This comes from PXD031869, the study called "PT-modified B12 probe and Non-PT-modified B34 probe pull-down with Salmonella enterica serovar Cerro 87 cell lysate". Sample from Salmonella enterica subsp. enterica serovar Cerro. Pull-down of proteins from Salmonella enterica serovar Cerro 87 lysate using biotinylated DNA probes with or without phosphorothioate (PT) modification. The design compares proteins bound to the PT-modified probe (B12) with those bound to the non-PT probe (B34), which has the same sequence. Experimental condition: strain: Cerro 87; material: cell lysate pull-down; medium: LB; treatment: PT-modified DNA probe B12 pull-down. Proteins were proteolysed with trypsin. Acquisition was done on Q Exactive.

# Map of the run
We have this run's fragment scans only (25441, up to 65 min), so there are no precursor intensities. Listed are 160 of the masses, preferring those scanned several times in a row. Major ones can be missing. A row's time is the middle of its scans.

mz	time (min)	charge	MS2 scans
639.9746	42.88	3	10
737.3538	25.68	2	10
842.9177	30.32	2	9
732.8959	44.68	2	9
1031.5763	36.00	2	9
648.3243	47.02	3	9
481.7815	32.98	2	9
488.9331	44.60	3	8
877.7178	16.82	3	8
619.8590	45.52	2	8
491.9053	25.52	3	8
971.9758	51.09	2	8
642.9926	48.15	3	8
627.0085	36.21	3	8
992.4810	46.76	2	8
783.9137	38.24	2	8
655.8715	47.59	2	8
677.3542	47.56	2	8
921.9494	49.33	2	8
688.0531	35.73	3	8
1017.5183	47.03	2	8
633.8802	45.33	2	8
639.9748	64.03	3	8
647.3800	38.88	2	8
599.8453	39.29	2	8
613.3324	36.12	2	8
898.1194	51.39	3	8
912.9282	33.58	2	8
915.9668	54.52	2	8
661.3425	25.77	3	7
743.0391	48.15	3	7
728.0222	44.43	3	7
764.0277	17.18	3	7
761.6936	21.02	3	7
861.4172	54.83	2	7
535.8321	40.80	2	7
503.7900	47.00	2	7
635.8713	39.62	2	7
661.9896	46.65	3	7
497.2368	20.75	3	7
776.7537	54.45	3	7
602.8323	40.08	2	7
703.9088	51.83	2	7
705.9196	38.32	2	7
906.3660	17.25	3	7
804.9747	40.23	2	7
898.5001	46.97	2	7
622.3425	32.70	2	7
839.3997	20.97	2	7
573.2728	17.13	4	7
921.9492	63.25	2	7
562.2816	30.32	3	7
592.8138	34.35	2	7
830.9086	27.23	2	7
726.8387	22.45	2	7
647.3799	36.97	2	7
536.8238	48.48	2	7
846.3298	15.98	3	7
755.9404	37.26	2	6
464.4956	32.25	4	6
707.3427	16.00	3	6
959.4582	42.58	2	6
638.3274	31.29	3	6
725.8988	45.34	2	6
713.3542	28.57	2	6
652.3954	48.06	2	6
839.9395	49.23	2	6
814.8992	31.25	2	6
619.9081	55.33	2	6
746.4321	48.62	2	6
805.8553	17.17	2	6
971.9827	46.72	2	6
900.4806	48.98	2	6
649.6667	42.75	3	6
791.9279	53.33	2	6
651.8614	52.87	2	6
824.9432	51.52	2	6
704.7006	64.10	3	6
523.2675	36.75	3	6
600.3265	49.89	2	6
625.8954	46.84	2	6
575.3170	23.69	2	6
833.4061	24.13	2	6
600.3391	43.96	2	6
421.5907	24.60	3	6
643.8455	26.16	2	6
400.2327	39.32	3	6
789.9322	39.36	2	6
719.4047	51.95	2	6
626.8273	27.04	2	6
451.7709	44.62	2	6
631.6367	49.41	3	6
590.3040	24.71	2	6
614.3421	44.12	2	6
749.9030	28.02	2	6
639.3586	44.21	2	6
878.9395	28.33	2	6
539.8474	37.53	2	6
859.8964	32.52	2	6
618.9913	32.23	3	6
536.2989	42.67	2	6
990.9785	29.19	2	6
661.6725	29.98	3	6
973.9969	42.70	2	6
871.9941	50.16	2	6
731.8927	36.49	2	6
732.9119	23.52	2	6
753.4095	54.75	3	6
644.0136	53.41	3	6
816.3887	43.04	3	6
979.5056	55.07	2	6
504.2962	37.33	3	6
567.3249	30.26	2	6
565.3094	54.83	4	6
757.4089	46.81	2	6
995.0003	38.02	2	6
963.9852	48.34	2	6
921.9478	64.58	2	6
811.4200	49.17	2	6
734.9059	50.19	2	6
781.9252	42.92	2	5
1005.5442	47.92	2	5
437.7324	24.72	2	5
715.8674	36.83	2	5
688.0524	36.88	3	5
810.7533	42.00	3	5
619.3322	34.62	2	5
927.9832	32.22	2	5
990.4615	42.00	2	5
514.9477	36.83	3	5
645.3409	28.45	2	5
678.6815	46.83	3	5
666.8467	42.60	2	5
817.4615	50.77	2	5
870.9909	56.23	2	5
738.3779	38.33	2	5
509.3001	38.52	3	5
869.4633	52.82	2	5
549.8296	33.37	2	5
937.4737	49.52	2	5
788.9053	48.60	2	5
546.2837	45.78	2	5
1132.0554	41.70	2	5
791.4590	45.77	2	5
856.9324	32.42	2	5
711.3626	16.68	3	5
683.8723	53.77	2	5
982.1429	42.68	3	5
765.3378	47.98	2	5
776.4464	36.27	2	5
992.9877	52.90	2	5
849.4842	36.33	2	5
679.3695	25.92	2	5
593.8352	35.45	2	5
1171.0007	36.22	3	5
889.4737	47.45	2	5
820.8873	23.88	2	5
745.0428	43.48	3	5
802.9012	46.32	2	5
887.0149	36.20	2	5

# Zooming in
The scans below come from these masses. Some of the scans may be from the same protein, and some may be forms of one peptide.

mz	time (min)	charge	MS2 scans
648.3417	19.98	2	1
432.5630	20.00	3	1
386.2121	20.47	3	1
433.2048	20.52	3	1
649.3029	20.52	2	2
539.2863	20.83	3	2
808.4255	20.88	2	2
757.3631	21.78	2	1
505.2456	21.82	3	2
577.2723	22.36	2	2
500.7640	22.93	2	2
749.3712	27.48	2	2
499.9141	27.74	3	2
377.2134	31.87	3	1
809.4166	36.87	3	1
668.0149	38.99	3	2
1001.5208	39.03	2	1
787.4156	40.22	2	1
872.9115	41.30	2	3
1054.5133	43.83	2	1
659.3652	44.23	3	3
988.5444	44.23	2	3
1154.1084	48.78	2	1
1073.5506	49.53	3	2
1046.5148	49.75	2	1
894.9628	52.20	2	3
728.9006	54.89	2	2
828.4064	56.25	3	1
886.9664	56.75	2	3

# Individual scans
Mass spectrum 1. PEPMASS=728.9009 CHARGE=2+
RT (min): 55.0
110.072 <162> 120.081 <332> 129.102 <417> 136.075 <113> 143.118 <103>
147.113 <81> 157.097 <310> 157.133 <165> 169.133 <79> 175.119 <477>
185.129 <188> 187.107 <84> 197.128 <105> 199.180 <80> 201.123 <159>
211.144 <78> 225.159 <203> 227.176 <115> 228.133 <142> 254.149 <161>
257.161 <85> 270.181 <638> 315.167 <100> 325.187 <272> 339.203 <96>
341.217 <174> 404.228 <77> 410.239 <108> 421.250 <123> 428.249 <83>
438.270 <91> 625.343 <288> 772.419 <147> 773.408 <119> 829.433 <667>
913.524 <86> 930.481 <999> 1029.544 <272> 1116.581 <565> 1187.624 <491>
Top candidate: GVIASVTGFGFFVR [99%]
Source protein: Ribonuclease R (rnr, A0A2T9QDE6)
Annotated peaks:
  120.081 immonium F
  129.102 a2+
  157.097 b2+
  157.133 int. IA-CO
  175.119 y1+
  185.129 int. IA
  187.107 int. SV
  201.123 int. VT
  257.161 y2-NH3+
  270.181 b3+
  341.217 b4+
  404.228 y3-NH3+
  410.239 b5-H2O+
  428.249 b5+
  625.343 y5+
  772.419 y6+
  829.433 y7+
  930.481 y8+
  1029.544 y9+
  1116.581 y10+
  1187.624 y11+

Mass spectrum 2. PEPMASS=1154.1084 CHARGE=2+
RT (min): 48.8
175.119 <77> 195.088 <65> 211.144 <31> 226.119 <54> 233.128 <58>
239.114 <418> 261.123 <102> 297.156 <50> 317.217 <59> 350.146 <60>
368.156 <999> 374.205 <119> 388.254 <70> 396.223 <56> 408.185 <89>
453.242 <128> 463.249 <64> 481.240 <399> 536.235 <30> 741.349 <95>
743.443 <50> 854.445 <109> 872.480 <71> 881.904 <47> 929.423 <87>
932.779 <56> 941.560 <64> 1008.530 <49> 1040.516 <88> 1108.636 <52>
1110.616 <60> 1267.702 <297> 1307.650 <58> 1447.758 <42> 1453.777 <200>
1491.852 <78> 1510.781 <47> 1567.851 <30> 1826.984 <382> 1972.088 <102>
Top candidate: THEIPYIWPQAVEQQVAGLK [99%]
Source protein: Ribonuclease R (rnr, A0A2T9QDE6)
Annotated peaks:
  211.144 int. IP
  226.119 int. PQ
  233.128 int. PY-CO
  239.114 b2+
  261.123 int. PY
  297.156 int. PQA
  317.217 y3+
  350.146 b3-H2O+
  368.156 b3+
  374.205 int. IPY
  388.254 y4+
  396.223 int. PQAV
  453.242 a4+
  481.240 b4+
  741.349 b6+
  743.443 y7+
  854.445 b7+
  872.480 y8+
  1040.516 b8+
  1267.702 y12+
  1453.777 y13+
  1826.984 y16+

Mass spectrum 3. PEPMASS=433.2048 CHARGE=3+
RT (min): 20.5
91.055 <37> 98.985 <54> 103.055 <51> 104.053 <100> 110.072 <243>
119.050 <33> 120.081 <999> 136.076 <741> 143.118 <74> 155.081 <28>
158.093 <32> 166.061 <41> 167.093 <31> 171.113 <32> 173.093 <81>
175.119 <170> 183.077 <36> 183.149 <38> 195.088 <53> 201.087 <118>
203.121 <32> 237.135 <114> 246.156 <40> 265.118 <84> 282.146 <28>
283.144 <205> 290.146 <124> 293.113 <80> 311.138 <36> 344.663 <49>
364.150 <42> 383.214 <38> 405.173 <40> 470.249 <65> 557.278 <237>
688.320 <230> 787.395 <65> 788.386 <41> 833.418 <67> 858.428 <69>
Top candidate: FYEAVMSSHAR [99%]
Source protein: Ribonuclease R (rnr, A0A2T9QDE6)
Annotated peaks:
  104.053 immonium M
  110.072 immonium H
  120.081 immonium F
  136.076 immonium Y
  143.118 int. AV-CO
  158.093 y1-NH3+
  171.113 int. AV
  173.093 int. EA-CO
  175.119 y1+
  183.077 int. EA-H2O
  201.087 int. EA
  246.156 y2+
  265.118 int. YE-CO
  283.144 a2+
  293.113 int. YE
  311.138 b2+
  344.663 y6++
  364.150 int. YEA
  383.214 y3+
  470.249 y4+
  557.278 y5+
  688.320 y6+
  787.395 y7+
  858.428 y8+

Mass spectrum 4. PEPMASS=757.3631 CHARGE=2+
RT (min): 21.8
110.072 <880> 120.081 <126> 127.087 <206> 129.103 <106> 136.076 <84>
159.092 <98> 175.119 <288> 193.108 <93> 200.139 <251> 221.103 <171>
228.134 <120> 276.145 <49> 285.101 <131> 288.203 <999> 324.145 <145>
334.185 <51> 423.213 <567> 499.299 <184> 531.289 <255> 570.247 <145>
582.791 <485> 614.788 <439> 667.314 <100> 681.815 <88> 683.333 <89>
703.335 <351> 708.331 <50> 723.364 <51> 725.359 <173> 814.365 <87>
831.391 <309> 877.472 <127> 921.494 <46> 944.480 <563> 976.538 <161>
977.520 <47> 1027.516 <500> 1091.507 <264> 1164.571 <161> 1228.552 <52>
Top candidate: VWHM[+15.9949]LQGDQDLR [99%]
Source protein: Ribonuclease R (rnr, A0A2T9QDE6)
Annotated peaks:
  110.072 immonium H
  159.092 immonium W
  175.119 y1+
  285.101 int. HM[+15.9949]
  288.203 y2+
  324.145 int. WH
  423.213 b3+
  531.289 y4+
  570.247 b4+
  582.791 y10-CH4SO++
  614.788 y10++
  683.333 b5+
  703.335 y6+
  725.359 prec-CH4SO++
  814.365 y7-NH3+
  831.391 y7+
  944.480 y8+
  1027.516 y9-CH4SO+
  1091.507 y9+
  1164.571 y10-CH4SO+

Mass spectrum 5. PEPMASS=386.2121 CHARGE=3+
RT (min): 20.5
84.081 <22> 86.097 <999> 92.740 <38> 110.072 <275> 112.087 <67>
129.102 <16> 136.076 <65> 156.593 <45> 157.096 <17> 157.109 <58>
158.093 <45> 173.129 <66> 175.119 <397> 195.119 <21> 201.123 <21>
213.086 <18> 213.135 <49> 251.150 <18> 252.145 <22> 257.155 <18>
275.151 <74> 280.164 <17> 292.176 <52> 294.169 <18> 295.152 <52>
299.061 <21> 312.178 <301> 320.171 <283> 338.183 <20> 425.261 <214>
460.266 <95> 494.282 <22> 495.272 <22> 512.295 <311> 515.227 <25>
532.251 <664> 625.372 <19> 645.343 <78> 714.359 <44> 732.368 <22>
Top candidate: RYPDLSLHR [99%]
Source protein: Ribonuclease R (rnr, A0A2T9QDE6)
Annotated peaks:
  86.097 immonium L/I
  110.072 immonium H
  112.087 immonium R-NH3
  136.076 immonium Y
  156.593 y2++
  157.096 y2++ isotope
  157.109 y1-H2O+
  158.093 y1-NH3+
  173.129 int. LS-CO
  175.119 y1+
  201.123 int. LS
  213.086 int. PD
  213.135 y3++
  251.150 int. LH
  292.176 a2+
  294.169 y2-H2O+
  295.152 y2-NH3+
  312.178 y2+
  320.171 b2+
  338.183 int. SLH
  425.261 y3+
  494.282 y4-H2O+
  495.272 y4-NH3+
  512.295 y4+
  515.227 b4-NH3+
  532.251 b4+
  714.359 b6-H2O+
  732.368 b6+

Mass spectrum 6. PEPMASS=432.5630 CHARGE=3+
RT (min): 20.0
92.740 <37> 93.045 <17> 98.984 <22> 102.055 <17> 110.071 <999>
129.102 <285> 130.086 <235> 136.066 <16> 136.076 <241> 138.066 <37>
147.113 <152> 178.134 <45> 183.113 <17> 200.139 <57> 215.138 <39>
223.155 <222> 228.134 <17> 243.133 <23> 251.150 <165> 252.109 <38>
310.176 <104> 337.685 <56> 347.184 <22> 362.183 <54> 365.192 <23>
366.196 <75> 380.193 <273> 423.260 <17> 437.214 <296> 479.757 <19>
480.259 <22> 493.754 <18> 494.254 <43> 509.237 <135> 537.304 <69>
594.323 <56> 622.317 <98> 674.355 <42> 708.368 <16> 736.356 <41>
Top candidate: HIEELHNLYK [99%]
Source protein: Ribonuclease R (rnr, A0A2T9QDE6)
Annotated peaks:
  102.055 immonium E
  110.071 immonium H
  129.102 y1-H2O+
  130.086 y1-NH3+
  136.076 immonium Y
  147.113 y1+
  200.139 int. NL-CO
  215.138 int. IE-CO
  223.155 a2+
  228.134 int. NL
  243.133 int. IE
  251.150 b2+
  252.109 int. HN
  310.176 y2+
  337.685 y5++
  362.183 b3-H2O+
  365.192 int. LHN
  380.193 b3+
  423.260 y3+
  437.214 b7++
  493.754 b8++
  509.237 b4+
  537.304 y4+
  594.323 a5+
  622.317 b5+
  674.355 y5+

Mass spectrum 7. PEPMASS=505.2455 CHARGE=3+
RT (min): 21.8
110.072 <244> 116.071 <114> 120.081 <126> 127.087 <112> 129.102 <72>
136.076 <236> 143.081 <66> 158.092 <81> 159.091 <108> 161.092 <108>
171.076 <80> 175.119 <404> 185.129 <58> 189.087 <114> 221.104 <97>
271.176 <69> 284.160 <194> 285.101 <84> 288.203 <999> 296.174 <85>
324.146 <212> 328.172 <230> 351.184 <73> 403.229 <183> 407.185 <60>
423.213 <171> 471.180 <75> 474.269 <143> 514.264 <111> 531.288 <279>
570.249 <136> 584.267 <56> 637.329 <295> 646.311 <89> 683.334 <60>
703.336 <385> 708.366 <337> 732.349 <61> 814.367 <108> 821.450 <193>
The same neutral mass as scan 4, at another charge and at about the same time. Shared peaks include that scan's b3+, b4+, b5+, y1+, y2+, y4+ and y6+.
Top candidate: VWHM[+15.9949]LQGDQDLR [99%]
Source protein: Ribonuclease R (rnr, A0A2T9QDE6)
Annotated peaks:
  110.072 immonium H
  158.092 y1-NH3+
  159.091 immonium W
  175.119 y1+
  271.176 y2-NH3+
  285.101 int. HM[+15.9949]
  288.203 y2+
  324.146 int. WH
  403.229 y3+
  423.213 b3+
  471.180 int. WHM[+15.9949]
  514.264 y4-NH3+
  531.288 y4+
  570.249 b4+
  584.267 int. WHM[+15.9949]L
  646.311 y5+
  683.334 b5+
  703.336 y6+
  814.367 y7-NH3+

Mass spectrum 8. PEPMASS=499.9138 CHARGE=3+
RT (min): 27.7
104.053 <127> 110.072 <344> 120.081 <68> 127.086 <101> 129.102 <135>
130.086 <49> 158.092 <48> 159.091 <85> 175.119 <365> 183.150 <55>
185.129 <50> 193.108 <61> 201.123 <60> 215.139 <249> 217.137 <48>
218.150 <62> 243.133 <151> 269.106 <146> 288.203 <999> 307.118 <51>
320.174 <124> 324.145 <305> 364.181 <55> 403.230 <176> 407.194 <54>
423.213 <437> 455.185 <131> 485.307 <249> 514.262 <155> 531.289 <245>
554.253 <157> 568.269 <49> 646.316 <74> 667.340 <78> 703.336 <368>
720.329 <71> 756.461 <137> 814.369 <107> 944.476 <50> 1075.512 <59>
Relative to scan 4, this peptide measures about 15.99 Da lighter. Shared peaks include scan 4's b3+, y1+, y2+, y4+, y6+ and y8+. Shifted by that mass: that scan's b4+ to 554.253, b5+ to 667.340, y9+ to 1075.512.
Top candidate: VWHMLQGDQDLR [99%]
Source protein: Ribonuclease R (rnr, A0A2T9QDE6)
Annotated peaks:
  104.053 immonium M
  110.072 immonium H
  158.092 y1-NH3+
  159.091 immonium W
  175.119 y1+
  269.106 int. HM
  288.203 y2+
  324.145 int. WH
  403.230 y3+
  407.194 y7-H2O++
  423.213 b3+
  455.185 int. WHM
  514.262 y4-NH3+
  531.289 y4+
  554.253 b4+
  568.269 int. WHML
  646.316 y5+
  667.340 b5+
  703.336 y6+
  814.369 y7-NH3+
  944.476 y8+
  1075.512 y9+

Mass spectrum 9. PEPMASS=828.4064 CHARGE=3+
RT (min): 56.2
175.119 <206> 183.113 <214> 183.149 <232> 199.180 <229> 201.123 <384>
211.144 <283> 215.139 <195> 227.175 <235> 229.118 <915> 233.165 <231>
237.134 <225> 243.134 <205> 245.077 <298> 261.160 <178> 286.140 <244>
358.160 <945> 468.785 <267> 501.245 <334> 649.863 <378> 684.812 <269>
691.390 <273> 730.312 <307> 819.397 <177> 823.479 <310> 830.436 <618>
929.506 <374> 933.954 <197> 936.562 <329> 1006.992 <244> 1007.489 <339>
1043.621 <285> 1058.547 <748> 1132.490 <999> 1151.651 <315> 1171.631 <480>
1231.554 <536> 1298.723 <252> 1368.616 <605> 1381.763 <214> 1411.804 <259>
Top candidate: LDELFIDGLVHVSSLDNDYYR [99%]
Source protein: Ribonuclease R (rnr, A0A2T9QDE6)
Annotated peaks:
  175.119 y1+
  201.123 a2+
  215.139 int. EL-CO
  229.118 b2+
  233.165 int. LF-CO
  237.134 int. VH
  243.134 int. EL
  245.077 int. DE
  261.160 int. LF
  286.140 int. IDG
  358.160 b3+
  501.245 y3+
  684.812 y11++
  730.312 y5+
  819.397 y14++
  1006.992 y17++
  1007.489 y17++ isotope
  1132.490 y9+
  1231.554 y10+
  1368.616 y11+

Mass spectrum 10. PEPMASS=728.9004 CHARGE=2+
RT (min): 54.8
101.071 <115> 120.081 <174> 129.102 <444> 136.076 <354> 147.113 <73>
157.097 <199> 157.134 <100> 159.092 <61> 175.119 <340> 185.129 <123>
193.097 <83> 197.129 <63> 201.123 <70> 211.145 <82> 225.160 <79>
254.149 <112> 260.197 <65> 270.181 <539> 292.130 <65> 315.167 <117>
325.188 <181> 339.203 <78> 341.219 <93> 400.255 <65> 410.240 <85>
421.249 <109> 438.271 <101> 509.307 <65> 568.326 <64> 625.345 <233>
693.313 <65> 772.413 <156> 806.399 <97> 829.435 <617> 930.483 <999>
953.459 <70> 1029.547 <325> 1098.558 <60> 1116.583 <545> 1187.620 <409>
The same precursor as scan 1 and at about the same time. Recurring here: that scan's y1+, y5+, y6+, y7+, y8+, y9+, y10+ and y11+.
Top candidate: GVIASVTGFGFFVR [99%]
Source protein: Ribonuclease R (rnr, A0A2T9QDE6)
Annotated peaks:
  120.081 immonium F
  129.102 a2+
  157.097 b2+
  157.134 int. IA-CO
  175.119 y1+
  185.129 int. IA
  201.123 int. VT
  270.181 b3+
  341.219 b4+
  410.240 b5-H2O+
  509.307 b6-H2O+
  568.326 y4+
  625.345 y5+
  772.413 y6+
  829.435 y7+
  930.483 y8+
  1029.547 y9+
  1116.583 y10+
  1187.620 y11+

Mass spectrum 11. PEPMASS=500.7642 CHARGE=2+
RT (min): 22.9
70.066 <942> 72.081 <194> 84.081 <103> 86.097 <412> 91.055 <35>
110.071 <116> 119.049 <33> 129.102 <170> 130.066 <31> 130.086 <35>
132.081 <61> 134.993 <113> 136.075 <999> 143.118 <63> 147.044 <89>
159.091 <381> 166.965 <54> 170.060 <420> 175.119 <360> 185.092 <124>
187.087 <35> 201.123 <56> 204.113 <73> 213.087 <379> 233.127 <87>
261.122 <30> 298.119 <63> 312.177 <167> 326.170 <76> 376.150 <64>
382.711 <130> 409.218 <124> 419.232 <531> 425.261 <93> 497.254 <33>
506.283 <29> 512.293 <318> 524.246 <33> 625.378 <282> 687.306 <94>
Against scan 5, the neutral mass is about 156.10 Da lighter. The peaks in common include that scan's y1+, y2+, y3+ and y4+. Moved by the same mass: scan 5's b4+ to 376.150 (b3+ here).
Top candidate: YPDLSLHR [99%]
Source protein: Ribonuclease R (rnr, A0A2T9QDE6)
Annotated peaks:
  70.066 immonium P
  86.097 immonium L/I
  110.071 immonium H
  136.075 immonium Y
  175.119 y1+
  185.092 int. PD-CO
  201.123 int. LS
  213.087 int. PD
  233.127 a2+
  261.122 b2+
  312.177 y2+
  326.170 int. PDL
  376.150 b3+
  419.232 y7++
  425.261 y3+
  512.293 y4+
  625.378 y5+

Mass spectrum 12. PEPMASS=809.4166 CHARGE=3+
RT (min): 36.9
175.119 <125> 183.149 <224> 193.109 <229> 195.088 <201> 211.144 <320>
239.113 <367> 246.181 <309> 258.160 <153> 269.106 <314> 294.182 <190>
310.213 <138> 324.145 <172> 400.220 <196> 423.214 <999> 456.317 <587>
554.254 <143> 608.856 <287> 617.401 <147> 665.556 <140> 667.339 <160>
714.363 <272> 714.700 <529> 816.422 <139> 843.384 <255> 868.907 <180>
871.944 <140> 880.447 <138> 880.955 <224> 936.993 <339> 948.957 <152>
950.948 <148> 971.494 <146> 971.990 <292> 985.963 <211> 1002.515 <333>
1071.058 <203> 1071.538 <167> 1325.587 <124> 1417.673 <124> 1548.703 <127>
Against scan 8, the neutral mass is about 928.51 Da heavier. Recurring here: scan 8's b3+, b4+ and b5+.
Top candidate: VWHMLQGDQDLREQYAPLVK [90%]
Source protein: Ribonuclease R (rnr, A0A2T9QDE6)
Annotated peaks:
  183.149 int. PL-CO
  211.144 int. PL
  246.181 y2+
  258.160 a2+
  269.106 int. HM
  310.213 int. PLV
  324.145 int. WH
  423.214 b3+
  456.317 y4+
  554.254 b4+
  608.856 y10++
  667.339 b5+
  714.363 y18+++
  714.700 y18+++ isotope
  816.422 y14++
  868.907 b14++
  871.944 y15-NH3++
  880.447 y15++
  880.955 y15++ isotope
  936.993 y16++
  985.963 b16++
  1002.515 y17++

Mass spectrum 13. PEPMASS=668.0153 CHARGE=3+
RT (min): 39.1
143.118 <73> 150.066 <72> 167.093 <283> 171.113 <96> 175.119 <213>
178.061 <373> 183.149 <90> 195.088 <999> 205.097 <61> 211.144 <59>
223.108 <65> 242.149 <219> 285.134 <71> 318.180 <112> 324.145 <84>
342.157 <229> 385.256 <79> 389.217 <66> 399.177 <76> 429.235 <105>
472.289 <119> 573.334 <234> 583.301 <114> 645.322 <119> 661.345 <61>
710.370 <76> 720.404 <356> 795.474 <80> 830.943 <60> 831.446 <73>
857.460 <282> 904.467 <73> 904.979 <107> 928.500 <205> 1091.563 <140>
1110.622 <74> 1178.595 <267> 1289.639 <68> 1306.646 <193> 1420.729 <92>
Top candidate: GHFGLALQSYAHFTSPIR [99%]
Source protein: Ribonuclease R (rnr, A0A2T9QDE6)
Annotated peaks:
  143.118 int. GL-CO
  167.093 a2+
  171.113 int. GL
  175.119 y1+
  183.149 int. PI-CO
  195.088 b2+
  205.097 int. FG
  211.144 int. PI
  242.149 int. LQ
  285.134 int. HF
  318.180 int. FGL
  324.145 b3-H2O+
  342.157 b3+
  385.256 y3+
  389.217 int. FGLA
  399.177 b4+
  429.235 y7++
  472.289 y4+
  573.334 y5+
  583.301 b6+
  645.322 y11-NH3++
  710.370 y12++
  720.404 y6+
  830.943 y15++
  831.446 y15++ isotope
  857.460 y7+
  904.467 y16++
  928.500 y8+
  1091.563 y9+
  1178.595 y10+
  1289.639 y11-NH3+
  1306.646 y11+

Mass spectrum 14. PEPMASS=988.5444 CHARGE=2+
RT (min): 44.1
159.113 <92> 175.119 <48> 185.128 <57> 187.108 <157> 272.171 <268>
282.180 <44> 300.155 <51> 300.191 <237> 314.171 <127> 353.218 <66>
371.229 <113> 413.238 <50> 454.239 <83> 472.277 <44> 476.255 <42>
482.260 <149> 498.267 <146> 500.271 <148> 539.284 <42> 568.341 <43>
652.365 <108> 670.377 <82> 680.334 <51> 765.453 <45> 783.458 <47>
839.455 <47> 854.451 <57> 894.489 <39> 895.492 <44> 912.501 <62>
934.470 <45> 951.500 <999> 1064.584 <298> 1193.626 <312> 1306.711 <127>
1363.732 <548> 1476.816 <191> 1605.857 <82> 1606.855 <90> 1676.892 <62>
Top candidate: SVLAELGLELPGGNKPEPR [99%]
Source protein: Ribonuclease R (rnr, A0A2T9QDE6)
Annotated peaks:
  159.113 a2+
  175.119 y1+
  185.128 int. LA
  187.108 b2+
  272.171 y2+
  282.180 b3-H2O+
  300.155 int. ELG
  300.191 b3+
  314.171 int. LAE
  353.218 b4-H2O+
  371.229 b4+
  413.238 int. VLAE
  454.239 int. PGGNK
  472.277 a5+
  476.255 y9++
  482.260 b5-H2O+
  498.267 y4+
  500.271 b5+
  652.365 b7-H2O+
  670.377 b7+
  765.453 b8-H2O+
  783.458 b8+
  854.451 y8+
  894.489 b9-H2O+
  895.492 y17++
  912.501 b9+
  934.470 y9-NH3+
  951.500 y9+
  1064.584 y10+
  1193.626 y11+
  1306.711 y12+
  1363.732 y13+
  1476.816 y14+
  1605.857 y15+
  1606.855 y15+ isotope
  1676.892 y16+

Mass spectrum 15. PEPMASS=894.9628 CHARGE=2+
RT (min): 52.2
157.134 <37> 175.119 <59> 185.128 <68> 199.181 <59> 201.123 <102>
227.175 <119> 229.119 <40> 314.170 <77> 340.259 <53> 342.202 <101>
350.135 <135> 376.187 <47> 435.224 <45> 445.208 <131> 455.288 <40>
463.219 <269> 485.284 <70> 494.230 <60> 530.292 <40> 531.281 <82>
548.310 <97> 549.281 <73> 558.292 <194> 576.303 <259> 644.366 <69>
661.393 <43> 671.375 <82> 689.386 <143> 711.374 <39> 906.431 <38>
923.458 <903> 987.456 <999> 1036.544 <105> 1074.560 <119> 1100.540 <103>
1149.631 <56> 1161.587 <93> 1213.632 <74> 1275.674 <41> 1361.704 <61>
Top candidate: LSFDILIPPEDVM[+15.9949]GAR [90%]
Source protein: Ribonuclease R (rnr, A0A2T9QDE6)
Annotated peaks:
  175.119 y1+
  199.181 int. IL-CO
  201.123 b2+
  227.175 int. IL
  229.119 int. DI
  340.259 int. ILI
  342.202 int. DIL
  350.135 int. SFD
  376.187 int. FDI
  435.224 a4+
  445.208 b4-H2O+
  455.288 int. DILI
  463.219 b4+
  485.284 y5-CH4SO+
  494.230 y9++
  548.310 a5+
  549.281 y5+
  558.292 b5-H2O+
  576.303 b5+
  661.393 a6+
  671.375 b6-H2O+
  689.386 b6+
  923.458 y9-CH4SO+
  987.456 y9+
  1036.544 y10-CH4SO+
  1100.540 y10+
  1149.631 y11-CH4SO+
  1213.632 y11+

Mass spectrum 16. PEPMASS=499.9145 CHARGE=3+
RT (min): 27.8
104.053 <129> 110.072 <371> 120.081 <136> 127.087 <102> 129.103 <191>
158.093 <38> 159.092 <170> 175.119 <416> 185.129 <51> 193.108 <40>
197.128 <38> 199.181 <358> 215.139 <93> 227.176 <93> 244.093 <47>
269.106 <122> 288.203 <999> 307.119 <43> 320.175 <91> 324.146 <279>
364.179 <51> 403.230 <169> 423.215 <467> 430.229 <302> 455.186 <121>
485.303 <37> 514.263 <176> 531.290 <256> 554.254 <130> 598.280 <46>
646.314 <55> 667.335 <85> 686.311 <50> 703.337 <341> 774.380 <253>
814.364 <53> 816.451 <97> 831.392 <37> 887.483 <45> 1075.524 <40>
Same precursor as scan 8 and at about the same time. Shared peaks include that scan's b5+, y1+, y2+, y3+, y4+, y5+, y6+ and y9+.
Top candidate: VWHMLQGDQDLR [99%]
Source protein: Ribonuclease R (rnr, A0A2T9QDE6)
Annotated peaks:
  104.053 immonium M
  110.072 immonium H
  158.093 y1-NH3+
  159.092 immonium W
  175.119 y1+
  244.093 int. DQ
  269.106 int. HM
  288.203 y2+
  324.146 int. WH
  403.230 y3+
  423.215 b3+
  455.186 int. WHM
  514.263 y4-NH3+
  531.290 y4+
  554.254 b4+
  598.280 y10-NH3++
  646.314 y5+
  667.335 b5+
  686.311 y6-NH3+
  703.337 y6+
  814.364 y7-NH3+
  831.392 y7+
  1075.524 y9+

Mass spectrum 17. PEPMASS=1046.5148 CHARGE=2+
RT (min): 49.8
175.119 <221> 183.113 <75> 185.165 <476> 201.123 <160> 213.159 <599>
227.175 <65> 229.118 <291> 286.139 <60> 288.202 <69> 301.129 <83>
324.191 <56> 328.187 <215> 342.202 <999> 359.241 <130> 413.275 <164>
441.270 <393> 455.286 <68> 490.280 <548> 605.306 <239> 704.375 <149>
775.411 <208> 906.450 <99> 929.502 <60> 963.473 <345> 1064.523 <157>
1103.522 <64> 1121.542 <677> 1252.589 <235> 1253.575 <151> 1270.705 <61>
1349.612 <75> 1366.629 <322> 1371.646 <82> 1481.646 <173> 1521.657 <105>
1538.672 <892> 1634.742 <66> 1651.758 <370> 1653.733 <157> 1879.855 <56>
Top candidate: IVEVLGDNMGTGMAVDMALR [99%]
Source protein: Ribonuclease R (rnr, A0A2T9QDE6)
Annotated peaks:
  175.119 y1+
  185.165 a2+
  201.123 int. VE-CO
  213.159 b2+
  229.118 int. VE
  286.139 int. LGD
  288.202 y2+
  324.191 b3-H2O+
  328.187 int. VEV
  342.202 b3+
  359.241 y3+
  413.275 a4+
  441.270 b4+
  490.280 y4+
  605.306 y5+
  704.375 y6+
  775.411 y7+
  906.450 y8+
  963.473 y9+
  1064.523 y10+
  1103.522 y11-H2O+
  1121.542 y11+
  1252.589 y12+
  1366.629 y13+
  1481.646 y14+
  1521.657 y15-NH3+
  1538.672 y15+
  1634.742 y16-NH3+
  1651.758 y16+
  1879.855 y18+

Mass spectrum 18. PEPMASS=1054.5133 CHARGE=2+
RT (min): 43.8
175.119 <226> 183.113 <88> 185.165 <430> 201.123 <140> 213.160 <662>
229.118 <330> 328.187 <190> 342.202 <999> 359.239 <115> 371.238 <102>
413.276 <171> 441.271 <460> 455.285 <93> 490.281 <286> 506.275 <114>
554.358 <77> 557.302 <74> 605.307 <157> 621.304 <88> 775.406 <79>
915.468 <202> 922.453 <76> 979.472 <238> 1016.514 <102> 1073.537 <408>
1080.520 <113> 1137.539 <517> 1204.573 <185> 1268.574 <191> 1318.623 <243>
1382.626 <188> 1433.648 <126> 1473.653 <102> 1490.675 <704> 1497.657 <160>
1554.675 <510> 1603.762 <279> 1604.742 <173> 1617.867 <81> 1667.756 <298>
Relative to scan 17, the neutral mass is about 16.00 Da heavier. Shared peaks include that scan's b2+, b3+, b4+, y1+, y3+, y4+, y5+ and y7+. Moved by the same mass: that scan's y8+ to 922.453, y9+ to 979.472, y10+ to 1080.520, y11+ to 1137.539, y12+ to 1268.574.
Top candidate: IVEVLGDNMGTGM[+15.9949]AVDMALR [95%]
Source protein: Ribonuclease R (rnr, A0A2T9QDE6)
Annotated peaks:
  175.119 y1+
  185.165 a2+
  201.123 int. VE-CO
  213.160 b2+
  229.118 int. VE
  328.187 int. VEV
  342.202 b3+
  359.239 y3+
  413.276 a4+
  441.271 b4+
  490.281 y4+
  554.358 b5+
  605.307 y5+
  775.406 y7+
  915.468 y9-CH4SO+
  922.453 y8+
  979.472 y9+
  1016.514 y10-CH4SO+
  1073.537 y11-CH4SO+
  1080.520 y10+
  1137.539 y11+
  1268.574 y12+
  1318.623 y13-CH4SO+
  1382.626 y13+
  1433.648 y14-CH4SO+
  1490.675 y15-CH4SO+
  1497.657 y14+
  1554.675 y15+
  1603.762 y16-CH4SO+
  1667.756 y16+

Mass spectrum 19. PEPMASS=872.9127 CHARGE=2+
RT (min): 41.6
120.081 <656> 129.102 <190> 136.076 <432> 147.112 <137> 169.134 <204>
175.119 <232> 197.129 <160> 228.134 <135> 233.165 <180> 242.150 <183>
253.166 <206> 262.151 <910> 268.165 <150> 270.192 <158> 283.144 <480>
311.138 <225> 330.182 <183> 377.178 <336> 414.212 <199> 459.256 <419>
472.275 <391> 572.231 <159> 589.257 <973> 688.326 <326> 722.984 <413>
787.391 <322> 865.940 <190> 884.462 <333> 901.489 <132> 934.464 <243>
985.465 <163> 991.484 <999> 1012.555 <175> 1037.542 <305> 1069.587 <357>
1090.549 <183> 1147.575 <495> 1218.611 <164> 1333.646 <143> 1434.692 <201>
Top candidate: YFTDAGVGFVVPDDSR [99%]
Source protein: Ribonuclease R (rnr, A0A2T9QDE6)
Annotated peaks:
  120.081 immonium F
  136.076 immonium Y
  169.134 int. VP-CO
  175.119 y1+
  197.129 int. VP
  228.134 int. AGV
  262.151 y2+
  283.144 a2+
  311.138 b2+
  377.178 y3+
  572.231 y5-NH3+
  589.257 y5+
  688.326 y6+
  787.391 y7+
  934.464 y8+
  991.484 y9+
  1090.549 y10+
  1147.575 y11+
  1218.611 y12+
  1333.646 y13+
  1434.692 y14+

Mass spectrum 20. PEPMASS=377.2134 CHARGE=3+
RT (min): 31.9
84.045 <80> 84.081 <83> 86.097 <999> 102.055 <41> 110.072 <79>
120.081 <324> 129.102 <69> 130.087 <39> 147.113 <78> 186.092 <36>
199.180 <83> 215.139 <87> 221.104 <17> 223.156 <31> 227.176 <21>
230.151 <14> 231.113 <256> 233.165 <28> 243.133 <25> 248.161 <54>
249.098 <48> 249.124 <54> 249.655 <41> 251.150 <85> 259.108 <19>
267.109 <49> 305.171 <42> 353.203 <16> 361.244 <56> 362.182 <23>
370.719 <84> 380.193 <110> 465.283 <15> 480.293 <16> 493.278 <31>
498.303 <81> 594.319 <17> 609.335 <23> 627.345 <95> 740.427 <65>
Top candidate: EFILEHLTK [99%]
Source protein: Ribonuclease R (rnr, A0A2T9QDE6)
Annotated peaks:
  84.045 immonium E-H2O
  84.081 immonium K-NH3
  86.097 immonium L/I
  102.055 a1+
  110.072 immonium H
  120.081 immonium F
  129.102 y1-H2O+
  130.087 y1-NH3+
  147.113 y1+
  199.180 int. IL-CO
  215.139 int. LT
  223.156 int. HL-CO
  227.176 int. IL
  230.151 y2-H2O+
  243.133 int. LE
  248.161 y2+
  249.098 int. EH-H2O
  249.124 a2+
  249.655 y4++
  251.150 int. HL
  259.108 b2-H2O+
  267.109 int. EH
  305.171 y5-H2O++
  361.244 y3+
  362.182 int. LEH-H2O
  370.719 y6++
  380.193 int. LEH
  480.293 y4-H2O+
  493.278 int. ILEH
  498.303 y4+
  609.335 y5-H2O+
  627.345 y5+
  740.427 y6+

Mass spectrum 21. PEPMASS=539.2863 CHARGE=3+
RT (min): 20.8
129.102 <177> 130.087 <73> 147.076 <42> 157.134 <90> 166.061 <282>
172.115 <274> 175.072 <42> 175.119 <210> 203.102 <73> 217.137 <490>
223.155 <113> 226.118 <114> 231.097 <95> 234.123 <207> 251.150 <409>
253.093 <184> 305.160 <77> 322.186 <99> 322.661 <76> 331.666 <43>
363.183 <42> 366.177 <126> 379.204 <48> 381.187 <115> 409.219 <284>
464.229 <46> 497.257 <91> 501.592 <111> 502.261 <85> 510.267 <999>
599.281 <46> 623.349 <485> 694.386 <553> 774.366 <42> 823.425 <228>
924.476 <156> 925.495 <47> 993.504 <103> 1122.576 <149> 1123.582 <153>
Top candidate: IHDKPTTEAITSFR [99%]
Source protein: Ribonuclease R (rnr, A0A2T9QDE6)
Annotated peaks:
  175.119 y1+
  203.102 int. TT
  223.155 a2+
  231.097 int. TE
  251.150 b2+
  253.093 int. HD
  305.160 y2-NH3+
  322.186 y2+
  366.177 b3+
  381.187 int. HDK
  409.219 y3+
  497.257 b9++
  501.592 y13+++
  510.267 y4+
  623.349 y5+
  694.386 y6+
  823.425 y7+
  924.476 y8+
  993.504 b9+
  1122.576 y10+
  1123.582 y10+ isotope

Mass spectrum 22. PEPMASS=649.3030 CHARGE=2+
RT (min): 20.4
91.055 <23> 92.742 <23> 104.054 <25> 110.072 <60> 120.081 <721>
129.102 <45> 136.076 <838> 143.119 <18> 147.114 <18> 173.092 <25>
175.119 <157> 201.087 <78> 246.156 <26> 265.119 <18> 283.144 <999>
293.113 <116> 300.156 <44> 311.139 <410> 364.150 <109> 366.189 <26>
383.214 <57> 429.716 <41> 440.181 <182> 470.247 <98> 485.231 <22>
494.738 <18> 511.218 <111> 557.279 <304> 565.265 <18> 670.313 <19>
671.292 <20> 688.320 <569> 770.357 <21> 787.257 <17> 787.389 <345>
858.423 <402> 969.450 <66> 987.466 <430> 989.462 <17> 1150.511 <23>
The same neutral mass as scan 3, at another charge and at about the same time. The peaks in common include scan 3's y1+, y2+, y3+, y4+, y5+, y6+, y7+ and y8+.
Top candidate: FYEAVMSSHAR [99%]
Source protein: Ribonuclease R (rnr, A0A2T9QDE6)
Annotated peaks:
  104.054 immonium M
  110.072 immonium H
  120.081 immonium F
  136.076 immonium Y
  173.092 int. EA-CO
  175.119 y1+
  201.087 int. EA
  246.156 y2+
  265.119 int. YE-CO
  283.144 a2+
  293.113 int. YE
  300.156 int. EAV
  311.139 b2+
  364.150 int. YEA
  366.189 y3-NH3+
  383.214 y3+
  429.716 y8++
  440.181 b3+
  470.247 y4+
  485.231 y9-H2O++
  511.218 b4+
  557.279 y5+
  670.313 y6-H2O+
  671.292 y6-NH3+
  688.320 y6+
  770.357 y7-NH3+
  787.389 y7+
  858.423 y8+
  969.450 y9-H2O+
  987.466 y9+

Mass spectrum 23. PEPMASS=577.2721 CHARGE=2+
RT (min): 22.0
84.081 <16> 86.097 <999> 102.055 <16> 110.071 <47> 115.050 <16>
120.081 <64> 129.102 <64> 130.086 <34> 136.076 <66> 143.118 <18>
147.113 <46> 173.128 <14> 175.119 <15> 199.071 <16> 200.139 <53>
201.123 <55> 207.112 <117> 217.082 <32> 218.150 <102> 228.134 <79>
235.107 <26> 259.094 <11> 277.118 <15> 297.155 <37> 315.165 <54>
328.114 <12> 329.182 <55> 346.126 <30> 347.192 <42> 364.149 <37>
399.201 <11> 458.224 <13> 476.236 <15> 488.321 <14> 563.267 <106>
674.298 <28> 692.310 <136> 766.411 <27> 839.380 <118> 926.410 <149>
Top candidate: GGISFESEEAK [99%]
Source protein: Ribonuclease R (rnr, A0A2T9QDE6)
Annotated peaks:
  84.081 immonium K-NH3
  86.097 immonium L/I
  102.055 immonium E
  115.050 b2+
  120.081 immonium F
  129.102 y1-H2O+
  130.086 y1-NH3+
  147.113 y1+
  199.071 int. ES-H2O
  200.139 a3+
  201.123 y2-NH3+
  207.112 int. SF-CO
  217.082 int. ES
  218.150 y2+
  228.134 b3+
  235.107 int. SF
  259.094 int. EE
  277.118 int. FE
  297.155 b4-H2O+
  315.165 b4+
  328.114 int. ESE-H2O
  329.182 y3-H2O+
  346.126 int. ESE
  347.192 y3+
  364.149 int. SFE
  458.224 y4-H2O+
  476.236 y4+
  563.267 y5+
  674.298 y6-H2O+
  692.310 y6+
  839.380 y7+
  926.410 y8+

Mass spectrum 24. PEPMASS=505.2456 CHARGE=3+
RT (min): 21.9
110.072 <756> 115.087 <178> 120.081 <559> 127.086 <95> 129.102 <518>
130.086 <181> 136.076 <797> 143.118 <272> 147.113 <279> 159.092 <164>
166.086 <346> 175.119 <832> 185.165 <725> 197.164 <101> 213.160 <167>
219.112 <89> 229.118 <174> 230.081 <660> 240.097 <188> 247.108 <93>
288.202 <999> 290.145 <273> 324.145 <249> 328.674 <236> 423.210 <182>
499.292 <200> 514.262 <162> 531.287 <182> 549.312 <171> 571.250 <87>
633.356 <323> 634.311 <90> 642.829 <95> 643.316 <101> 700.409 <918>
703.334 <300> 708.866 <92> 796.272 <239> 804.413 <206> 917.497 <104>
The same precursor as scan 7 and at about the same time. Recurring here: that scan's b3+, y1+, y2+, y4+ and y6+.
Top candidate: VWHM[+15.9949]LQGDQDLR [90%]
Source protein: Ribonuclease R (rnr, A0A2T9QDE6)
Annotated peaks:
  110.072 immonium H
  159.092 immonium W
  175.119 y1+
  288.202 y2+
  423.210 b3+
  514.262 y4-NH3+
  531.287 y4+
  703.334 y6+
  804.413 b7-CH4SO+

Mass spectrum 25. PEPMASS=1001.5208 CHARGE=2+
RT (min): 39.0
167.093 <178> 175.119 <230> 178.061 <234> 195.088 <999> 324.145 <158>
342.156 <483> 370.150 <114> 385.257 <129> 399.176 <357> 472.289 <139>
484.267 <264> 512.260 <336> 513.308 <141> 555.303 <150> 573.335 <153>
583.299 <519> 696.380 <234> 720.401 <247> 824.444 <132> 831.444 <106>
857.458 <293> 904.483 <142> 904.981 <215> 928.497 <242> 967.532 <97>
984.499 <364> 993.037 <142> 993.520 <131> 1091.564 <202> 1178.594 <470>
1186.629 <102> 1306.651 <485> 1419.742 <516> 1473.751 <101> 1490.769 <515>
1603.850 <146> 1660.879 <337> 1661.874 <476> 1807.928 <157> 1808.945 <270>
Same neutral mass as scan 13, in a different charge state and at about the same time. Recurring here: that scan's y5+, y6+, y7+, y8+, y9+, y10+, y11+ and y16++.
Top candidate: GHFGLALQSYAHFTSPIR [99%]
Source protein: Ribonuclease R (rnr, A0A2T9QDE6)
Annotated peaks:
  167.093 a2+
  175.119 y1+
  195.088 b2+
  324.145 b3-H2O+
  342.156 b3+
  385.257 y3+
  399.176 b4+
  472.289 y4+
  484.267 a5+
  512.260 b5+
  555.303 a6+
  573.335 y5+
  583.299 b6+
  696.380 b7+
  720.401 y6+
  824.444 b8+
  857.458 y7+
  904.483 y16++
  904.981 y16++ isotope
  928.497 y8+
  1091.564 y9+
  1178.594 y10+
  1306.651 y11+
  1419.742 y12+
  1473.751 y13-NH3+
  1490.769 y13+
  1603.850 y14+
  1660.879 y15+
  1661.874 y15+ isotope
  1807.928 y16+
  1808.945 y16+ isotope

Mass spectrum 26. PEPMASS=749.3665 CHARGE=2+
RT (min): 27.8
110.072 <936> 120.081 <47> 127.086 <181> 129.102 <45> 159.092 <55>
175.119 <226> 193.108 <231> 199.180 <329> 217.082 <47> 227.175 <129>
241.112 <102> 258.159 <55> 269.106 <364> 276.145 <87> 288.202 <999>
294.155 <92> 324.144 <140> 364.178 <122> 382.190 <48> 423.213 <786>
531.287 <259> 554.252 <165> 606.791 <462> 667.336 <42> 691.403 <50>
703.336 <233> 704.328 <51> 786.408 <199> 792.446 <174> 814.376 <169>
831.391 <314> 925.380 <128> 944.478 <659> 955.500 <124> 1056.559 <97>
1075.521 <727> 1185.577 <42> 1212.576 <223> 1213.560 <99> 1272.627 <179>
The same neutral mass as scan 8, in a different charge state and at about the same time. Recurring here: scan 8's b4+, b5+, y1+, y2+, y4+, y6+, y8+ and y9+.
Top candidate: VWHMLQGDQDLR [99%]
Source protein: Ribonuclease R (rnr, A0A2T9QDE6)
Annotated peaks:
  110.072 immonium H
  159.092 immonium W
  175.119 y1+
  241.112 int. HM-CO
  258.159 a2+
  269.106 int. HM
  288.202 y2+
  324.144 int. WH
  382.190 int. HML
  423.213 b3+
  531.287 y4+
  554.252 b4+
  606.791 y10++
  667.336 b5+
  703.336 y6+
  831.391 y7+
  944.478 y8+
  1075.521 y9+
  1212.576 y10+

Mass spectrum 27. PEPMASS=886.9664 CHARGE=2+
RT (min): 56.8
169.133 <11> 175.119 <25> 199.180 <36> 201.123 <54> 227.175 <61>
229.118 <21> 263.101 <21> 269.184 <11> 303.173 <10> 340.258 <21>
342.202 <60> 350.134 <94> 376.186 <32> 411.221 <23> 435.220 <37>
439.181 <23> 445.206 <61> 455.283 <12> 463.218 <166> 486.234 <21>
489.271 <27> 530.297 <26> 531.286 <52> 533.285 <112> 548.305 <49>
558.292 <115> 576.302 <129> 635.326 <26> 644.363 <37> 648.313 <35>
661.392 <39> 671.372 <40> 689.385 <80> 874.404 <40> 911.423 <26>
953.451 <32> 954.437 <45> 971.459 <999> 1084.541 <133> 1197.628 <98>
Relative to scan 15, this peptide measures about 15.99 Da lighter. The peaks in common include that scan's b2+, b4+, b5+, b6+ and y1+. Moved by the same mass, divided by the ion's charge: that scan's y5+ to 533.285, y9+ to 971.459, y9++ to 486.234, y10+ to 1084.541, y11+ to 1197.628.
Top candidate: LSFDILIPPEDVMGAR [99%]
Source protein: Ribonuclease R (rnr, A0A2T9QDE6)
Annotated peaks:
  175.119 y1+
  199.180 int. IL-CO
  201.123 b2+
  227.175 int. IL
  229.118 int. DI
  263.101 int. FD
  303.173 y3+
  340.258 int. ILI
  342.202 int. DIL
  350.134 int. SFD
  376.186 int. FDI
  435.220 a4+
  439.181 int. PPED
  445.206 b4-H2O+
  455.283 int. DILI
  463.218 b4+
  486.234 y9++
  489.271 int. FDIL
  533.285 y5+
  548.305 a5+
  558.292 b5-H2O+
  576.302 b5+
  648.313 y6+
  661.392 a6+
  671.372 b6-H2O+
  689.385 b6+
  874.404 y8+
  953.451 y9-H2O+
  954.437 y9-NH3+
  971.459 y9+
  1084.541 y10+
  1197.628 y11+

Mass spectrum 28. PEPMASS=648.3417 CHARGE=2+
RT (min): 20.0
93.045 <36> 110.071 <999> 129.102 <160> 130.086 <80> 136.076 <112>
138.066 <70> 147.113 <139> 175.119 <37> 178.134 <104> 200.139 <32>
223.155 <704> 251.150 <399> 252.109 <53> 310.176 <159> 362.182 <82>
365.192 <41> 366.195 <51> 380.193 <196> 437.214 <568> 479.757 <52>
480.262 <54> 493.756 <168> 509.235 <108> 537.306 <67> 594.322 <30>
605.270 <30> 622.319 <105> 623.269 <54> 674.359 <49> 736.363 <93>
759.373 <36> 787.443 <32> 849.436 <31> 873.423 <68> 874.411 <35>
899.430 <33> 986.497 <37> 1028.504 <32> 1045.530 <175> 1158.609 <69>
The same neutral mass as scan 6, at another charge and at about the same time. The peaks in common include scan 6's b4+, b5+, b7++, b8++, y1+, y2+, y4+ and y5+.
Top candidate: HIEELHNLYK [99%]
Source protein: Ribonuclease R (rnr, A0A2T9QDE6)
Annotated peaks:
  110.071 immonium H
  129.102 y1-H2O+
  130.086 y1-NH3+
  136.076 immonium Y
  147.113 y1+
  223.155 a2+
  251.150 b2+
  252.109 int. HN
  310.176 y2+
  362.182 b3-H2O+
  365.192 int. LHN
  380.193 b3+
  437.214 b7++
  493.756 b8++
  509.235 b4+
  537.306 y4+
  594.322 a5+
  622.319 b5+
  674.359 y5+
  759.373 b6+
  787.443 y6+
  873.423 b7+
  986.497 b8+
  1028.504 y8-NH3+
  1045.530 y8+
  1158.609 y9+

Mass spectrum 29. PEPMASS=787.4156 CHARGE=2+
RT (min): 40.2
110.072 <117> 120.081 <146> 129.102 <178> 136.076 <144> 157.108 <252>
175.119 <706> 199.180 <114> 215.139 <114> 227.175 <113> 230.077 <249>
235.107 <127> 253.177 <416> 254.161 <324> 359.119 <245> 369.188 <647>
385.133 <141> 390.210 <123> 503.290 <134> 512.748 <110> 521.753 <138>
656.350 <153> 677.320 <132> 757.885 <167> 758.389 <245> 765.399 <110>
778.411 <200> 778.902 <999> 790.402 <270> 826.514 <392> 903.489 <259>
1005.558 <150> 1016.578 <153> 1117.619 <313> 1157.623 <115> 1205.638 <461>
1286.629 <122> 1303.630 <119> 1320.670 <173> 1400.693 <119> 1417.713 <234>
Top candidate: RPDAEMLQTMLLR [99%]
Source protein: Ribonuclease R (rnr, A0A2T9QDE6)
Annotated peaks:
  157.108 y1-H2O+
  175.119 y1+
  199.180 int. LL-CO
  227.175 int. LL
  254.161 b2+
  369.188 b3+
  512.748 b9-H2O++
  521.753 b9++
  778.411 prec-H2O++
  778.902 prec-NH3++
  1005.558 y8+
  1205.638 y10+
  1286.629 b11+
  1303.630 y11-NH3+
  1320.670 y11+
  1400.693 y12-NH3+
  1417.713 y12+

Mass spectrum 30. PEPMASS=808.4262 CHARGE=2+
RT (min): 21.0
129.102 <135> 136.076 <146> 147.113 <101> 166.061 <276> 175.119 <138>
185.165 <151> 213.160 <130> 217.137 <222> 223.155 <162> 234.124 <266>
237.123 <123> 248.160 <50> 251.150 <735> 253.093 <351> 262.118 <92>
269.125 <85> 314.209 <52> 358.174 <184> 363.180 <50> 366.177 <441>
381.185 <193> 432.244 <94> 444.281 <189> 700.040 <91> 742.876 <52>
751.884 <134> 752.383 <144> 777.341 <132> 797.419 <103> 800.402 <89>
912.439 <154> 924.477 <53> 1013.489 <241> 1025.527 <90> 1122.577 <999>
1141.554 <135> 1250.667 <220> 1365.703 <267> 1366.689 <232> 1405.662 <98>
Same neutral mass as scan 21, in a different charge state and at about the same time. The peaks in common include scan 21's b2+, b3+, y1+, y8+ and y10+.
Top candidate: IHDKPTTEAITSFR [99%]
Source protein: Ribonuclease R (rnr, A0A2T9QDE6)
Annotated peaks:
  175.119 y1+
  223.155 a2+
  251.150 b2+
  253.093 int. HD
  366.177 b3+
  381.185 int. HDK
  742.876 y13-H2O++
  751.884 y13++
  752.383 y13++ isotope
  924.477 y8+
  1025.527 y9+
  1122.577 y10+
  1250.667 y11+
  1365.703 y12+

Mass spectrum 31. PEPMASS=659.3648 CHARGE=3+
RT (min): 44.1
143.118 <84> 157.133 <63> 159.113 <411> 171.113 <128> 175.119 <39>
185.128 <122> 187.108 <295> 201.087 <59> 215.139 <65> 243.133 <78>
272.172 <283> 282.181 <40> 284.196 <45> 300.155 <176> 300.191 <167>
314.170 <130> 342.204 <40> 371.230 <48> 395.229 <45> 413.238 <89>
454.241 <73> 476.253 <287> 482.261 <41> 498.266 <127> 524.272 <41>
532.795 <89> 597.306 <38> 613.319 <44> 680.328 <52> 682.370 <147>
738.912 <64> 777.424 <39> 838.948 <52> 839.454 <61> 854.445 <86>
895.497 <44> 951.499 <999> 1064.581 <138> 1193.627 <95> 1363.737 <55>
Same neutral mass as scan 14, in a different charge state and at about the same time. Shared peaks include that scan's y4+, y8+, y9+, y9++, y10+, y11+, y13+ and y17++.
Top candidate: SVLAELGLELPGGNKPEPR [99%]
Source protein: Ribonuclease R (rnr, A0A2T9QDE6)
Annotated peaks:
  143.118 int. LG-CO
  157.133 int. LA-CO
  159.113 a2+
  171.113 int. LG
  175.119 y1+
  185.128 int. LA
  187.108 b2+
  201.087 int. AE
  215.139 int. EL-CO
  243.133 int. EL
  272.172 y2+
  282.181 b3-H2O+
  284.196 int. VLA
  300.155 int. ELG
  300.191 b3+
  314.170 int. LAE
  371.230 b4+
  413.238 int. VLAE
  454.241 int. PGGNK
  476.253 y9++
  482.261 b5-H2O+
  498.266 y4+
  532.795 y10++
  682.370 y13++
  738.912 y14++
  838.948 y16++
  839.454 y16++ isotope
  854.445 y8+
  895.497 y17++
  951.499 y9+
  1064.581 y10+
  1193.627 y11+
  1363.737 y13+

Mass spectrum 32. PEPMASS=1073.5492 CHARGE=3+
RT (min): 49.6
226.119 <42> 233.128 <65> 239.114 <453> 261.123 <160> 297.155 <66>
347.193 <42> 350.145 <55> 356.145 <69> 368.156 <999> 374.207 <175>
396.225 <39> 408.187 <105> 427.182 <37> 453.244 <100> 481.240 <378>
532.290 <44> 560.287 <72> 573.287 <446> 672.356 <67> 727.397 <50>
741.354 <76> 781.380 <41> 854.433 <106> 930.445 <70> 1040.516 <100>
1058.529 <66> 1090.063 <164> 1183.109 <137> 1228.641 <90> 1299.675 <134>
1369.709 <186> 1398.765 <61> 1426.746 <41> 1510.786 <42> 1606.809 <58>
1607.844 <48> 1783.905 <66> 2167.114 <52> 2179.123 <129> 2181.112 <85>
Compared with scan 2, the neutral mass is about 911.42 Da heavier. The peaks in common include scan 2's b2+, b3+, b4+, b6+, b7+ and b8+. Moved by the same mass: scan 2's y3+ to 1228.641 (y11+ here), y4+ to 1299.675 (y12+ here), y8+ to 1783.905 (y16+ here), y12+ to 2179.123 (y20+ here).
Top candidate: THEIPYIWPQAVEQQVAGLKEEVPEEAK [99%]
Source protein: Ribonuclease R (rnr, A0A2T9QDE6)
Annotated peaks:
  226.119 int. PQ
  233.128 int. PY-CO
  239.114 b2+
  261.123 int. PY
  297.155 int. PQA
  347.193 y3+
  350.145 b3-H2O+
  356.145 int. PEE
  368.156 b3+
  374.207 int. IPY
  396.225 int. PQAV
  427.182 int. PEEA
  453.244 a4+
  481.240 b4+
  560.287 b5-H2O+
  573.287 y5+
  672.356 y6+
  741.354 b6+
  854.433 b7+
  930.445 y8+
  1040.516 b8+
  1058.529 y9+
  1090.063 y20++
  1183.109 y21++
  1228.641 y11+
  1299.675 y12+
  1369.709 y24++
  1783.905 y16+
  2179.123 y20+

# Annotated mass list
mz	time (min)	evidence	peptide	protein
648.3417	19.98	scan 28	HIEELHNLYK	rnr
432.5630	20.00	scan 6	HIEELHNLYK	rnr
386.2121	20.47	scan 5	RYPDLSLHR	rnr
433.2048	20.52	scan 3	FYEAVMSSHAR	rnr
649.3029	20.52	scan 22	FYEAVMSSHAR	rnr
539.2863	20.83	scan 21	IHDKPTTEAITSFR	rnr
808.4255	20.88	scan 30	IHDKPTTEAITSFR	rnr
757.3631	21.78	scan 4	VWHM[+15.9949]LQGDQDLR	rnr
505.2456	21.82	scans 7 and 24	VWHM[+15.9949]LQGDQDLR	rnr
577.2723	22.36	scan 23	GGISFESEEAK	rnr
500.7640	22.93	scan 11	YPDLSLHR	rnr
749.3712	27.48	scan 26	VWHMLQGDQDLR	rnr
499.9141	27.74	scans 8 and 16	VWHMLQGDQDLR	rnr
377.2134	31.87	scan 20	EFILEHLTK	rnr
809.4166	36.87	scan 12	VWHMLQGDQDLREQYAPLVK	rnr
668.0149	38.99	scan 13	GHFGLALQSYAHFTSPIR	rnr
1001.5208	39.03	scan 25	GHFGLALQSYAHFTSPIR	rnr
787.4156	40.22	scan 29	RPDAEMLQTMLLR	rnr
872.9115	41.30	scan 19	YFTDAGVGFVVPDDSR	rnr
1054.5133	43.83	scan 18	IVEVLGDNMGTGM[+15.9949]AVDMALR	rnr
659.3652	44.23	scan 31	SVLAELGLELPGGNKPEPR	rnr
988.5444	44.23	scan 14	SVLAELGLELPGGNKPEPR	rnr
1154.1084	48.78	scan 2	THEIPYIWPQAVEQQVAGLK	rnr
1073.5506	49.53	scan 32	THEIPYIWPQAVEQQVAGLKEEVPEEAK	rnr
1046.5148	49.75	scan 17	IVEVLGDNMGTGMAVDMALR	rnr
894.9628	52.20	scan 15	LSFDILIPPEDVM[+15.9949]GAR	rnr
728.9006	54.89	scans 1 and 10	GVIASVTGFGFFVR	rnr
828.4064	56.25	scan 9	LDELFIDGLVHVSSLDNDYYR	rnr
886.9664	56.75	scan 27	LSFDILIPPEDVMGAR	rnr

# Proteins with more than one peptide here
- Scans 1, 2, 3, 4, 5, 6, 7, 8, 9, 10, 11, 12, 13, 14, 15, 16, 17, 18, 19, 20, 21, 22, 23, 24, 25, 26, 27, 28, 29, 30, 31 and 32: 19 peptides of Ribonuclease R (rnr, A0A2T9QDE6). These scans cover residues 22-30, 156-187, 210-257, 370-380, 386-415, 425-435, 485-517, 529-541, 554-580 and 649-683 of its 812 residues.